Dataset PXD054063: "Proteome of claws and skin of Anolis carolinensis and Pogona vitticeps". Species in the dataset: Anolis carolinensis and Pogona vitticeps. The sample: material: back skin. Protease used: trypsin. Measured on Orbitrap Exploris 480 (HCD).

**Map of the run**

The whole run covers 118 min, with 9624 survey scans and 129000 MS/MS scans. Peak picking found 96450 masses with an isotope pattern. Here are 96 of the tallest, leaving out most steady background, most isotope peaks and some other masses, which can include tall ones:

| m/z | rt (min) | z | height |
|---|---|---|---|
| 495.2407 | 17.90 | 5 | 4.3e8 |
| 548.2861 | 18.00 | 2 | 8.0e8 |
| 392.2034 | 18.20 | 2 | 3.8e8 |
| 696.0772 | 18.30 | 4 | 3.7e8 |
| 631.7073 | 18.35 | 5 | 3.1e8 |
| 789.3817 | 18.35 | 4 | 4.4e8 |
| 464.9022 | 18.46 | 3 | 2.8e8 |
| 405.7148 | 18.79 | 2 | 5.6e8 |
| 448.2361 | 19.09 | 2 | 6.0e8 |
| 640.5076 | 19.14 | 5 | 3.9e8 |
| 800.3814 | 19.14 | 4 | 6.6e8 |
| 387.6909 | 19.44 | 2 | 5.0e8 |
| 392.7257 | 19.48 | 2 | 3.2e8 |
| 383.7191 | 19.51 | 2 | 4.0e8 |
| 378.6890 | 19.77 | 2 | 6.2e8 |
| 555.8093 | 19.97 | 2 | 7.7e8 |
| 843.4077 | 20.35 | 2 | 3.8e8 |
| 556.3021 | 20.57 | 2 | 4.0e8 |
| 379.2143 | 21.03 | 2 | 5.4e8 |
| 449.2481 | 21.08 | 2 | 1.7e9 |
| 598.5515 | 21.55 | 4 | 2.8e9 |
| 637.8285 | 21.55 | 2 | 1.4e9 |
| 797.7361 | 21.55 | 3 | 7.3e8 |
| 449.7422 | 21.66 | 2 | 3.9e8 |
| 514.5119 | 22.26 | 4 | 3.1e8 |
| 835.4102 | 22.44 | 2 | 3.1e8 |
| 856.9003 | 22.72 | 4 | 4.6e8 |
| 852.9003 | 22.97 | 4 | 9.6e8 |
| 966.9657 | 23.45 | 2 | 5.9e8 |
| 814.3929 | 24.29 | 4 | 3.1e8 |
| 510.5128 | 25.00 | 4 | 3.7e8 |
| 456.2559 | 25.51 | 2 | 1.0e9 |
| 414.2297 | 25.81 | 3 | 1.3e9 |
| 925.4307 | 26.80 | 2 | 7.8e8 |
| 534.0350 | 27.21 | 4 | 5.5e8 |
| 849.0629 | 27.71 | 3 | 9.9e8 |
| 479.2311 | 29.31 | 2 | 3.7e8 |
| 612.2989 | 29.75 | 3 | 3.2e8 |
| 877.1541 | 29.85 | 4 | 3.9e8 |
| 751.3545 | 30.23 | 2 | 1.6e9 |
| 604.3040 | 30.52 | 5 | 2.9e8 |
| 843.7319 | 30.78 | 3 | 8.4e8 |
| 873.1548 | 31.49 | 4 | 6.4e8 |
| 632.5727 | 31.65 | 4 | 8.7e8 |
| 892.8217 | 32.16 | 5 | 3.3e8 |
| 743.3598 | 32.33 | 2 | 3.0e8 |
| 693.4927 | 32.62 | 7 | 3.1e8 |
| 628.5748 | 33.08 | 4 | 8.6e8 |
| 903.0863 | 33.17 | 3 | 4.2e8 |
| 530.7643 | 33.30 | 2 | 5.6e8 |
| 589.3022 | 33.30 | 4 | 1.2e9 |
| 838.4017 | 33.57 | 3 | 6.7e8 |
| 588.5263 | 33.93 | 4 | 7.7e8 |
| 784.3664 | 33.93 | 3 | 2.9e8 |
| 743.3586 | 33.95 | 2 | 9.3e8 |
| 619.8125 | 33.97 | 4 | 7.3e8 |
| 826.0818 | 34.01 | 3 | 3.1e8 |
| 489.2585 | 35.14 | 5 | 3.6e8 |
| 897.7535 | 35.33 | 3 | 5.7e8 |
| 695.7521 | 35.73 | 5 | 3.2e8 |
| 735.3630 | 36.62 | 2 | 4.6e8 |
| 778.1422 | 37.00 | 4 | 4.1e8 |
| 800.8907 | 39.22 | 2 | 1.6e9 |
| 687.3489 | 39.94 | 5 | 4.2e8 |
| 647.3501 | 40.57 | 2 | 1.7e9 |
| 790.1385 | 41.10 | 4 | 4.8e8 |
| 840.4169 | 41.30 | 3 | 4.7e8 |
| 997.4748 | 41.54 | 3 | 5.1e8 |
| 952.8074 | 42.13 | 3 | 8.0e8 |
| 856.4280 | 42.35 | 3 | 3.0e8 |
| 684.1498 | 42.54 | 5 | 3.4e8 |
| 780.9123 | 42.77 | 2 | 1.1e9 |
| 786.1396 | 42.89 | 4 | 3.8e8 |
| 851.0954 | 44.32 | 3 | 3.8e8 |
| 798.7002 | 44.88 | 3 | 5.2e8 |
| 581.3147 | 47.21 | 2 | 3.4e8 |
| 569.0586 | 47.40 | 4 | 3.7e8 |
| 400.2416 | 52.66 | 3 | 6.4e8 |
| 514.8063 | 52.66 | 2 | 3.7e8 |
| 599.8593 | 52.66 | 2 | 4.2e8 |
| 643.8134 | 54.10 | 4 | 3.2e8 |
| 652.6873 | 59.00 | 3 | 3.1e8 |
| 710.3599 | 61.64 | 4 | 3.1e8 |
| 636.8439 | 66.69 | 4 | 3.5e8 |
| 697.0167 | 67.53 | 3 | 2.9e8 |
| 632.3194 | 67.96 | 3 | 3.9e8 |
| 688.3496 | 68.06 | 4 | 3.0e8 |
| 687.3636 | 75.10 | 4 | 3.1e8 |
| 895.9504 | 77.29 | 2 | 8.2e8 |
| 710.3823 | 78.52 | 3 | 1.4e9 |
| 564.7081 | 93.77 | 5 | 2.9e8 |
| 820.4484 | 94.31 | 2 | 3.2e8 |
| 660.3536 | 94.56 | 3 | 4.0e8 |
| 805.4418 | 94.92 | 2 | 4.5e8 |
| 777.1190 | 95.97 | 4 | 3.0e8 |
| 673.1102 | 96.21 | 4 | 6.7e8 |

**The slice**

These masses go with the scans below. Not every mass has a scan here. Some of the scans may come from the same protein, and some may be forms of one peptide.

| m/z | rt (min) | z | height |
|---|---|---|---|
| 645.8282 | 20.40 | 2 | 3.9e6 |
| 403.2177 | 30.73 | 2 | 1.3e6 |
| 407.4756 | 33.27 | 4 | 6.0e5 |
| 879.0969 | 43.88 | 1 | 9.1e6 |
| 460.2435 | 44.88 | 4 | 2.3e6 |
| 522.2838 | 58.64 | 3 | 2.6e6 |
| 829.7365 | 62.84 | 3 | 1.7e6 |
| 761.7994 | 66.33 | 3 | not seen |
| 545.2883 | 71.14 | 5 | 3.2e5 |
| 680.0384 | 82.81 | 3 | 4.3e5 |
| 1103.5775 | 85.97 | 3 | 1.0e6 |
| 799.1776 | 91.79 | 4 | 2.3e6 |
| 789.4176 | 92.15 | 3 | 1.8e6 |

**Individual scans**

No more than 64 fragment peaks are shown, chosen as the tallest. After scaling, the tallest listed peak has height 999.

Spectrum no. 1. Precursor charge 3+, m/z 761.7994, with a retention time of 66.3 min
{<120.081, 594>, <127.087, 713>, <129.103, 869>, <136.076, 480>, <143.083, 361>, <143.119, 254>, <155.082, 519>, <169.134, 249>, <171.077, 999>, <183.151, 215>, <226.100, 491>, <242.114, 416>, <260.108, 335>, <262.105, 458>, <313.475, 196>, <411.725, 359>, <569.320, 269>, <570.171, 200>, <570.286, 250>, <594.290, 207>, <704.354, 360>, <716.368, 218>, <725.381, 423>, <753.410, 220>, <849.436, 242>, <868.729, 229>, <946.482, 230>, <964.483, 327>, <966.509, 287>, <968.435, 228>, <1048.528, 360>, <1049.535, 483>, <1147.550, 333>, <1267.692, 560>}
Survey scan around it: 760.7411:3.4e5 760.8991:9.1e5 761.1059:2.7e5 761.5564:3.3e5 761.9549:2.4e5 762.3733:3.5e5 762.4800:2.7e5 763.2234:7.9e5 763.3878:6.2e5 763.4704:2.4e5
Ion assignments: none
First choice: unknown

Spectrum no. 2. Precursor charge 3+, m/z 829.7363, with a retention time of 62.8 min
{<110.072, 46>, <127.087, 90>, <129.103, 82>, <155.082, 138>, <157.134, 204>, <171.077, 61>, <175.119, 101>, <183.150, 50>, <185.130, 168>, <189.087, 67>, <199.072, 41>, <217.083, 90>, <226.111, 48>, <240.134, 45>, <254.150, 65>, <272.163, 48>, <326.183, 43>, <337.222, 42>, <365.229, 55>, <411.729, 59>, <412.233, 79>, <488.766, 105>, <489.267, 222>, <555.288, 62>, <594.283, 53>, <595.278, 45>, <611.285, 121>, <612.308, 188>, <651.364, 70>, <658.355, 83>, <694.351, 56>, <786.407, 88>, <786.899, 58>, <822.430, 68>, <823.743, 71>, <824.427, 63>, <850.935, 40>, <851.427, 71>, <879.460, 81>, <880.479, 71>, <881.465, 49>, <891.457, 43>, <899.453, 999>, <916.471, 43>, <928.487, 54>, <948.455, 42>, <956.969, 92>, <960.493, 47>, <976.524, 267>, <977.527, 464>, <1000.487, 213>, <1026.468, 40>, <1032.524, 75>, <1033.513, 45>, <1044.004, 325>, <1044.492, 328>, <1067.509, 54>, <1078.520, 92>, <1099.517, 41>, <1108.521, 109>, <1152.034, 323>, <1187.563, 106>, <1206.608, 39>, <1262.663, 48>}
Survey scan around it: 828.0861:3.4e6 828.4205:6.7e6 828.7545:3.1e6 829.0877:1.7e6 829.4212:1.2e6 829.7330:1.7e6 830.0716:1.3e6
Ion assignments: 157.134 = a2+, 175.119 = y1+, 185.130 = b2+, 189.087 = SE-CO internal, 199.072 = SE-H2O internal, 217.083 = SE internal, 254.150 = b3-H2O+, 272.163 = b3+, 658.355 = y6+, 694.351 = y12++, 786.407 = y14++, 823.743 = parent-H2O+++, 850.935 = y15++, 899.453 = y16++, 948.455 = y17-NH3++, 956.969 = y17++, 1000.487 = y18++, 1044.004 = y19++, 1099.517 = y20-H2O++, 1108.521 = y20++, 1152.034 = y21++, 1187.563 = y22++
First choice: LASESSDPEALIQRGC[+57.0215]DESPLGR, confident
Protein: a variant or close relative of L-fucose dehydrogenase-like (LOC110078559, A0A6J0TLX0)

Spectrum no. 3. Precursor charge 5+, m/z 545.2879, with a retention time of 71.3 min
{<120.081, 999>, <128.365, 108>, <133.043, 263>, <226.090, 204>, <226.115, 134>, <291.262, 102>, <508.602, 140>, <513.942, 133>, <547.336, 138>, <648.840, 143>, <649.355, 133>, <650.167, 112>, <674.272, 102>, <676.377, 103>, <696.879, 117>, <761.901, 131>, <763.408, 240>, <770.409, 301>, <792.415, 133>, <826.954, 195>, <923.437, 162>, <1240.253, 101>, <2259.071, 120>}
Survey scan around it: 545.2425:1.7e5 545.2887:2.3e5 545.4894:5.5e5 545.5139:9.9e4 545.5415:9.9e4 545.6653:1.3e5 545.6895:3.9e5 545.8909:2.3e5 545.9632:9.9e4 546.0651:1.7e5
Ion assignments: 120.081 = immonium F, 133.043 = immonium C(cam), 226.115 = b2-H2O+, 513.942 = b14+++, 547.336 = y4+, 676.377 = y5+, 696.879 = b13++, 761.901 = b14-NH3++, 763.408 = y6+, 770.409 = b14++, 826.954 = b15++, 923.437 = y7+
First choice: KDPNAPKRPPSGFFLFC[+57.0215]SEFRPK, fairly confident
Protein: High mobility group protein B3 (HMGB3, A0A6J0U7J6)

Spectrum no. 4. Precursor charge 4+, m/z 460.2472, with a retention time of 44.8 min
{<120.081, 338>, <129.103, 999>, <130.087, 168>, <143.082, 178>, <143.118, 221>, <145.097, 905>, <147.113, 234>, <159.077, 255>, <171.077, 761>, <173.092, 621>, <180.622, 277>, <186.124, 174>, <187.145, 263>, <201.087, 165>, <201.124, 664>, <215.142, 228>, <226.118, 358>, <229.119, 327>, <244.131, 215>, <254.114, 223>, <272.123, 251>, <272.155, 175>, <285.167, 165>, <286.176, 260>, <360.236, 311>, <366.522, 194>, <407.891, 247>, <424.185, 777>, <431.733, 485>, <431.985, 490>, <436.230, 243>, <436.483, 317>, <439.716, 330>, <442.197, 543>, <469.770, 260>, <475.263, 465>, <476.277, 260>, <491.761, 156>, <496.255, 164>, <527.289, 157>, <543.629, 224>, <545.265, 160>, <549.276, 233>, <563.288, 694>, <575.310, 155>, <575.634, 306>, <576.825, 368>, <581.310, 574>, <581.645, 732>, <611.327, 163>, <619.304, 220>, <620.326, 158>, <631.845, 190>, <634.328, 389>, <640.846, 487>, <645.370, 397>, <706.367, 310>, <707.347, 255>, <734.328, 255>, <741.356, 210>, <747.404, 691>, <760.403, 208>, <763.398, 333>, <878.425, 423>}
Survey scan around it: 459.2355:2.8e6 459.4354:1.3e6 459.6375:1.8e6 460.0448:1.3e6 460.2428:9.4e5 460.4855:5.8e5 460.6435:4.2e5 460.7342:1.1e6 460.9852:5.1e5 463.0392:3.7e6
Ion assignments: 129.103 = y1-H2O+, 130.087 = y1-NH3+, 147.113 = y1+, 201.124 = a2+, 229.119 = b2+, 439.716 = y8++, 496.255 = y9++, 763.398 = y7+, 878.425 = y8+
First choice: IDKIM[+15.9949]IDLDGTENKSK with an M+2 precursor, fairly confident
Protein: phosphopyruvate hydratase (A0A803T360, Anolis carolinensis)

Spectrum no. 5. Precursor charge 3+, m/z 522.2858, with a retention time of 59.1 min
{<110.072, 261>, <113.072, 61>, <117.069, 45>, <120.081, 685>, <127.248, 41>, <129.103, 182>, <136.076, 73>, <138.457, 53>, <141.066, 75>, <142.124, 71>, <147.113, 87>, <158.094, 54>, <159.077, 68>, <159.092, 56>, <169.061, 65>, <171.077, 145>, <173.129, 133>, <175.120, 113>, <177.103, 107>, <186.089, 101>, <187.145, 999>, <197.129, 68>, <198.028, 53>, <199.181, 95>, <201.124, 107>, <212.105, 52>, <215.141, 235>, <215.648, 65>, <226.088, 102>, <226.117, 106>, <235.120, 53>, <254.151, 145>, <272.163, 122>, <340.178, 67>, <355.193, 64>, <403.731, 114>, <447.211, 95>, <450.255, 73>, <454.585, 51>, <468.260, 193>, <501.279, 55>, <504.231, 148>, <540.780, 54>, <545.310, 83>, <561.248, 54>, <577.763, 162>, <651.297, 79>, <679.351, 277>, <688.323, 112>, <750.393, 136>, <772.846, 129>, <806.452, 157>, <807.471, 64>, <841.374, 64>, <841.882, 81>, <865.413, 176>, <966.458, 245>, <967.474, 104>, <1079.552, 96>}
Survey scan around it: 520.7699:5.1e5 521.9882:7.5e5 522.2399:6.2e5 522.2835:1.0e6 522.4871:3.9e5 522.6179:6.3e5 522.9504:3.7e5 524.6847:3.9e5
Ion assignments: 110.072 = immonium H, 129.103 = y1-H2O+, 141.066 = AS-H2O internal, 147.113 = y1+, 159.077 = AS internal, 173.129 = SL-CO internal, 177.103 = y3-H2O++, 187.145 = a2+, 197.129 = b2-H2O+, 201.124 = SL internal, 212.105 = PN internal, 215.141 = b2+, 226.117 = y4-NH3++, 235.120 = PH internal, 254.151 = IAS-H2O internal, 272.163 = IAS internal, 340.178 = y6++, 355.193 = b4-H2O+, 468.260 = y4+, 679.351 = y6+, 750.393 = y7+, 865.413 = y8+, 966.458 = y9+, 1079.552 = y10+
First choice: TIASLLTDAPNPHSK, confident
Protein: Synaptopodin 2-like protein (SYNPO2L, A0A6J0TH30)

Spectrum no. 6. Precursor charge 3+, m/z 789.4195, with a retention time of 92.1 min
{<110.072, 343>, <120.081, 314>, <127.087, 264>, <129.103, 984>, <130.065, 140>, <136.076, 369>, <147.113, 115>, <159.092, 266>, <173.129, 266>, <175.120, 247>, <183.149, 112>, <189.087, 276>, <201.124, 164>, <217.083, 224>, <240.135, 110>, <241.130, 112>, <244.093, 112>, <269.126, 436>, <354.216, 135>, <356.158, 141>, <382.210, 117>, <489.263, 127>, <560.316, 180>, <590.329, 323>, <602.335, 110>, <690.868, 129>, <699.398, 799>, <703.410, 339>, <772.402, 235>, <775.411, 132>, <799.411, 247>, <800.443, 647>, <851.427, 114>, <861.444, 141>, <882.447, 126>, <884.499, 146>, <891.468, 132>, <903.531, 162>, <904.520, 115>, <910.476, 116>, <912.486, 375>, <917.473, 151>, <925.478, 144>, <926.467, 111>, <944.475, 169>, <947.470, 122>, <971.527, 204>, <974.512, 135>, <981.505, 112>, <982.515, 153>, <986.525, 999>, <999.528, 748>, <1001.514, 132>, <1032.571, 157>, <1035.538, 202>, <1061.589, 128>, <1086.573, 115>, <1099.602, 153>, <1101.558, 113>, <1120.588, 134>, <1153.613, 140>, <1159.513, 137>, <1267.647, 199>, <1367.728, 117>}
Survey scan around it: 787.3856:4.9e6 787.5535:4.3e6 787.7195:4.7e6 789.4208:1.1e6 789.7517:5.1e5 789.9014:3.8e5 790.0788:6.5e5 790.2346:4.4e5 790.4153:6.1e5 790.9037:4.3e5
Ion assignments: 159.092 = immonium W, 173.129 = SI-CO internal, 175.120 = y1+, 201.124 = SI internal, 241.130 = b4-H2O++, 244.093 = b2+, 269.126 = PGN internal, 356.158 = SPGN internal, 382.210 = PGNI internal, 489.263 = y3+, 690.868 = b13++, 699.398 = y5+, 775.411 = y13-H2O++, 799.411 = b7+, 800.443 = y6+, 884.499 = a8+, 912.486 = b8+, 971.527 = a9+, 981.505 = b9-H2O+, 986.525 = y7+, 999.528 = b9+, 1099.602 = y8+, 1153.613 = b11+, 1267.647 = b12+, 1367.728 = y11+
First choice: NEVRVNSISPGNIWTPLWQR, confident
Protein: L-fucose dehydrogenase-like (LOC110078559, A0A6J0TLX0)

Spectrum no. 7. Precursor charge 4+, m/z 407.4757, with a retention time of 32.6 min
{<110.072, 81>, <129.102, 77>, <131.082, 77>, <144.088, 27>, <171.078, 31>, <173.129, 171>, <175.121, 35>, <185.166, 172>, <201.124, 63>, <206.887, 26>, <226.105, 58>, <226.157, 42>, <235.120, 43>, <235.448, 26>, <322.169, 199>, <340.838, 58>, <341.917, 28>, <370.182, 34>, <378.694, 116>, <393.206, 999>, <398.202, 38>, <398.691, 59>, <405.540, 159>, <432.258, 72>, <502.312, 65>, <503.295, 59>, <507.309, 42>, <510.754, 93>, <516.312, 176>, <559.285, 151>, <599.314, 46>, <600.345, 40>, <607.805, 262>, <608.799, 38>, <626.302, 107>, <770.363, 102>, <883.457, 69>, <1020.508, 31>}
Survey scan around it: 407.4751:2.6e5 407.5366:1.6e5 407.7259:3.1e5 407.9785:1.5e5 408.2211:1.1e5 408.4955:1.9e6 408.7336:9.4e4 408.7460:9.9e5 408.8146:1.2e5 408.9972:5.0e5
Ion assignments: 110.072 = immonium H, 175.121 = y1+, 185.166 = a2+, 340.838 = y10+++, 405.540 = y12+++, 510.754 = y10++, 559.285 = y11++, 599.314 = PHLGHG internal, 607.805 = y12++, 770.363 = y8+, 883.457 = y9+, 1020.508 = y10+
First choice: LVTVPPHLGHGESGAR, leaning
Protein: peptidylprolyl isomerase (FKBP10, A0A6J0U2V7), if the peptide is right

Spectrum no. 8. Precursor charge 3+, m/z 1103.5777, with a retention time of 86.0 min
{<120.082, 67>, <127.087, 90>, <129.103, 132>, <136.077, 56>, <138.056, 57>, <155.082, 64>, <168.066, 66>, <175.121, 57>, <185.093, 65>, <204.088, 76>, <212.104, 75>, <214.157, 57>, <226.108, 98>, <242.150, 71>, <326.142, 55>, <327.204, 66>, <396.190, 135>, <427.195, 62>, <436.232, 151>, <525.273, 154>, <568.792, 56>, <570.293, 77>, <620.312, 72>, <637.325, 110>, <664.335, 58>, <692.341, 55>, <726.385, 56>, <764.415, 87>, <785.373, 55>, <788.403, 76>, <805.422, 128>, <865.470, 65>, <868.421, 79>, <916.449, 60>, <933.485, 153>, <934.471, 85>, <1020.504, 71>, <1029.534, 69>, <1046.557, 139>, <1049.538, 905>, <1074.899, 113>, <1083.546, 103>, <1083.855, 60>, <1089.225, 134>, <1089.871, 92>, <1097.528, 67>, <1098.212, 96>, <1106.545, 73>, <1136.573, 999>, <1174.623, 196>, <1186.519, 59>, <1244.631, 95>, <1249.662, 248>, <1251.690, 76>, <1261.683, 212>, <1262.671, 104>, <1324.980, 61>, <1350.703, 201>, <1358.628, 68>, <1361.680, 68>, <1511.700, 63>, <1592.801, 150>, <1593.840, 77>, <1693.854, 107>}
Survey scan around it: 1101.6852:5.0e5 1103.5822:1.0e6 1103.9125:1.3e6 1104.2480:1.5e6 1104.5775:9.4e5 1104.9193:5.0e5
Ion assignments: 120.082 = immonium F, 175.121 = y1+, 185.093 = PS internal, 212.104 = PN internal, 214.157 = a2+, 242.150 = b2+, 396.190 = PSPN internal, 436.232 = y3+, 525.273 = y9++, 568.792 = y10++, 620.312 = b6-NH3+, 637.325 = b6+, 764.415 = y6+, 788.403 = b8-NH3+, 805.422 = b8+, 916.449 = b9-NH3+, 933.485 = b9+, 934.471 = y8-H2O+, 1029.534 = b10-NH3+, 1046.557 = b10+, 1049.538 = y9+, 1136.573 = y10+, 1174.623 = b11+, 1244.631 = b12-NH3+, 1249.662 = y11+, 1350.703 = y12+, 1592.801 = y16+, 1693.854 = y17+
First choice: QLPSPNPAQLQSPSGITGGGATISPSTTNIFNR, fairly confident
Protein: Synaptopodin 2-like protein (SYNPO2L, A0A6J0TH30)

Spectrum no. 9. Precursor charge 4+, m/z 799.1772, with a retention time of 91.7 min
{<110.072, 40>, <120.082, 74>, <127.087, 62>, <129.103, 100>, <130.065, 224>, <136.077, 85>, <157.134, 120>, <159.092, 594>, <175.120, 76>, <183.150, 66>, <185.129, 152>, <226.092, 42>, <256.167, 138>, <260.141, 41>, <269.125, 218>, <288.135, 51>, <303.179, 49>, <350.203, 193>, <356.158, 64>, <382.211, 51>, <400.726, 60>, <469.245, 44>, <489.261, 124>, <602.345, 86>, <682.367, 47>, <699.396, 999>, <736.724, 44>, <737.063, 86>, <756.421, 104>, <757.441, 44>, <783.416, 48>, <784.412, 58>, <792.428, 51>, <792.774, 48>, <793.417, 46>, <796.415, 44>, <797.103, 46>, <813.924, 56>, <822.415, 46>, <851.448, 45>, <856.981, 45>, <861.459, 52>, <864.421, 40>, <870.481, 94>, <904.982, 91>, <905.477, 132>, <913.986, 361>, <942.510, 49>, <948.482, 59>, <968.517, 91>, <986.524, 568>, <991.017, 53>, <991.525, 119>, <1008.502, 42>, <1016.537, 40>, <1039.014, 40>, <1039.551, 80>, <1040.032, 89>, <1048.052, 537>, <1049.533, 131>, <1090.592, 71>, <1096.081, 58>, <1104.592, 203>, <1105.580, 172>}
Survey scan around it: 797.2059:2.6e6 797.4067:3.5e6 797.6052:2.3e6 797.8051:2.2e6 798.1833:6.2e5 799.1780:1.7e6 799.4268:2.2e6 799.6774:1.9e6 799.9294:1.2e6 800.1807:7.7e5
Compared with scan 6, the neutral mass is about 827.44 Da heavier. Shared peaks include that scan's y1+, y3+, y5+ and y7+. Shifted by that mass, divided by the ion's charge: that scan's b13++ to 1104.592 (b21++ here).
Ion assignments: 157.134 = a2+, 159.092 = immonium W, 175.120 = y1+, 185.129 = b2+, 256.167 = b3+, 260.141 = WT-CO internal, 269.125 = PGN internal, 288.135 = WT internal, 303.179 = y2+, 350.203 = y5++, 356.158 = SPGN internal, 382.211 = PGNI internal, 400.726 = y6++, 489.261 = y3+, 602.345 = y4+, 682.367 = y5-NH3+, 699.396 = y5+, 736.724 = b21+++, 737.063 = b21+++ 13C, 783.416 = y6-NH3+, 784.412 = y13++, 813.924 = b15++, 861.459 = b16-H2O++, 870.481 = b16++, 904.982 = b17-H2O++, 905.477 = b17-NH3++, 913.986 = b17++, 968.517 = y7-H2O+, 986.524 = y7+, 991.017 = b19++, 991.525 = b19++ 13C, 1048.052 = b20++, 1096.081 = b21-NH3++, 1104.592 = b21++
First choice: ALALDESKNEVRVNSISPGNIWTPLWQR, confident
Protein: L-fucose dehydrogenase-like (LOC110078559, A0A6J0TLX0)

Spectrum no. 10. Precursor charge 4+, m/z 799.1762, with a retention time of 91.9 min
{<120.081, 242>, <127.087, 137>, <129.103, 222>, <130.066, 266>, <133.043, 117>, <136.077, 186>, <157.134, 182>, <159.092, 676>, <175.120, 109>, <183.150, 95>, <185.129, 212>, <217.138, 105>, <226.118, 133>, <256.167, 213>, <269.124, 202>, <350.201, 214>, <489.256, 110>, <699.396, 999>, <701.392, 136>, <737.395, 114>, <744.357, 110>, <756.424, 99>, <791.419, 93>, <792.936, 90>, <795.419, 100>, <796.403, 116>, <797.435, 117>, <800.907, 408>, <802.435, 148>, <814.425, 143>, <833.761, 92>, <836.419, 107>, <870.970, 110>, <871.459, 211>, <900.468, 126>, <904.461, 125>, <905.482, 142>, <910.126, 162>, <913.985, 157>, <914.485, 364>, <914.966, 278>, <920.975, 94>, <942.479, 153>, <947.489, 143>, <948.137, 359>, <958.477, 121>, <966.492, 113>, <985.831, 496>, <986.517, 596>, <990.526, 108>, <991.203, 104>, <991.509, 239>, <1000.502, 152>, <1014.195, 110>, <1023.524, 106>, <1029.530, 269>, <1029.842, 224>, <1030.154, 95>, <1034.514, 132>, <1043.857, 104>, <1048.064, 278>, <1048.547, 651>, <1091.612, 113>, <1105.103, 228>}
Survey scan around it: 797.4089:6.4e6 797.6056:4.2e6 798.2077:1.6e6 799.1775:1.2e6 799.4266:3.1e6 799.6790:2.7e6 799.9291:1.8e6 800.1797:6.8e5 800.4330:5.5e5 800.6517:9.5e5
The same precursor as scan 9 and at about the same time. Recurring here: that scan's b2+, b3+, b17++, y1+, y3+, y5+, y5++ and y7+.
Ion assignments: 157.134 = a2+, 159.092 = immonium W, 175.120 = y1+, 185.129 = b2+, 256.167 = b3+, 269.124 = PGN internal, 350.201 = y5++, 489.256 = y3+, 699.396 = y5+, 905.482 = b17-NH3++, 913.985 = b17++, 942.479 = b9+, 986.517 = y7+
First choice: ALALDESKNEVRVNSISPGNIWTPLWQR, fairly confident
Protein: L-fucose dehydrogenase-like (LOC110078559, A0A6J0TLX0)

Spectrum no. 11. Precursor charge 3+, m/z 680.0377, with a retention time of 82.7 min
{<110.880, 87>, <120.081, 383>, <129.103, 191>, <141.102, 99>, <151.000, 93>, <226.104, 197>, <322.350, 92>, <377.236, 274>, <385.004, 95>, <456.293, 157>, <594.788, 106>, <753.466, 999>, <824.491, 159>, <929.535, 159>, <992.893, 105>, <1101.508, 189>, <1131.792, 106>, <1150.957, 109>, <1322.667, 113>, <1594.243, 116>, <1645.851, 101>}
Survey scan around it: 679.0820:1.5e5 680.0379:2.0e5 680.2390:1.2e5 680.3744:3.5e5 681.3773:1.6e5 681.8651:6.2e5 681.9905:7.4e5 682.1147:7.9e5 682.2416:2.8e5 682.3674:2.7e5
Ion assignments: 120.081 = immonium F, 377.236 = y7++, 456.293 = y4+, 753.466 = y7+, 824.491 = y8+, 1101.508 = b12+
First choice: FSTPAPMPASGGLAPTVLAPR, tentative
Protein: Synaptopodin 2-like protein (SYNPO2L, A0A6J0TH30), if the peptide is right

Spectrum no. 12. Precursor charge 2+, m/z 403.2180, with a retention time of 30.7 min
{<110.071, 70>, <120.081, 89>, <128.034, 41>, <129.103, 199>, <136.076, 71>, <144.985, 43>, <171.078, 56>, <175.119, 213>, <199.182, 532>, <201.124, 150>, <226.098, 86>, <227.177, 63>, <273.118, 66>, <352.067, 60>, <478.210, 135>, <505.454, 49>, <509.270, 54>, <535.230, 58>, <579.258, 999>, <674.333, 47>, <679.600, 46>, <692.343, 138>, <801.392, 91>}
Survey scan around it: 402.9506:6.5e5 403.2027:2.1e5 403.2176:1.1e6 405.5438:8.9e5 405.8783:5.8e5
Ion assignments: 175.119 = y1+, 199.182 = a2+, 227.177 = b2+, 273.118 = y2-NH3+, 478.210 = y4+, 579.258 = y5+, 674.333 = y6-H2O+, 692.343 = y6+
First choice: LITGMDR, leaning
Protein: peptidylprolyl isomerase (FKBP10, A0A6J0U2V7), if the peptide is right

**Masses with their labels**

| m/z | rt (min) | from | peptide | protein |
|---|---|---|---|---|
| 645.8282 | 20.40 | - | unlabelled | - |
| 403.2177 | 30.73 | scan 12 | LITGMDR (uncertain) | FKBP10, if the peptide is right |
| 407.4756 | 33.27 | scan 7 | LVTVPPHLGHGESGAR (uncertain) | FKBP10, if the peptide is right |
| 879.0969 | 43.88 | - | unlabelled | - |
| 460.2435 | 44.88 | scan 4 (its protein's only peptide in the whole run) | IDKIM[+15.9949]IDLDGTENKSK with an M+2 precursor | phosphopyruvate hydratase (A0A803T360) (rests on one peptide) |
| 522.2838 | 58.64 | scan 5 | TIASLLTDAPNPHSK | SYNPO2L |
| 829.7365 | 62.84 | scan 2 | LASESSDPEALIQRGC[+57.0215]DESPLGR | a variant or close relative of L-fucose dehydrogenase-like (A0A6J0TLX0) |
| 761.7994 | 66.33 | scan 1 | unlabelled | - |
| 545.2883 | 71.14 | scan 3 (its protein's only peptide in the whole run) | KDPNAPKRPPSGFFLFC[+57.0215]SEFRPK | HMGB3 (rests on one peptide) |
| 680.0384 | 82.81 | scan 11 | FSTPAPMPASGGLAPTVLAPR (uncertain) | SYNPO2L, if the peptide is right |
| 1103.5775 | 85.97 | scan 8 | QLPSPNPAQLQSPSGITGGGATISPSTTNIFNR | SYNPO2L |
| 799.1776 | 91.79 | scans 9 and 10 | ALALDESKNEVRVNSISPGNIWTPLWQR | L-fucose dehydrogenase-like (A0A6J0TLX0) |
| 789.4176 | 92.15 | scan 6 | NEVRVNSISPGNIWTPLWQR | L-fucose dehydrogenase-like (A0A6J0TLX0) |

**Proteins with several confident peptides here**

- Scans 2, 6, 9 and 10: 3 peptides of L-fucose dehydrogenase-like (LOC110078559, A0A6J0TLX0) or of its close relatives.
- Scans 5 and 8: 2 peptides of Synaptopodin 2-like protein (SYNPO2L, A0A6J0TH30). These scans cover residues 328-342 and 501-533 of its 1073 residues. Scan 11 may belong here too.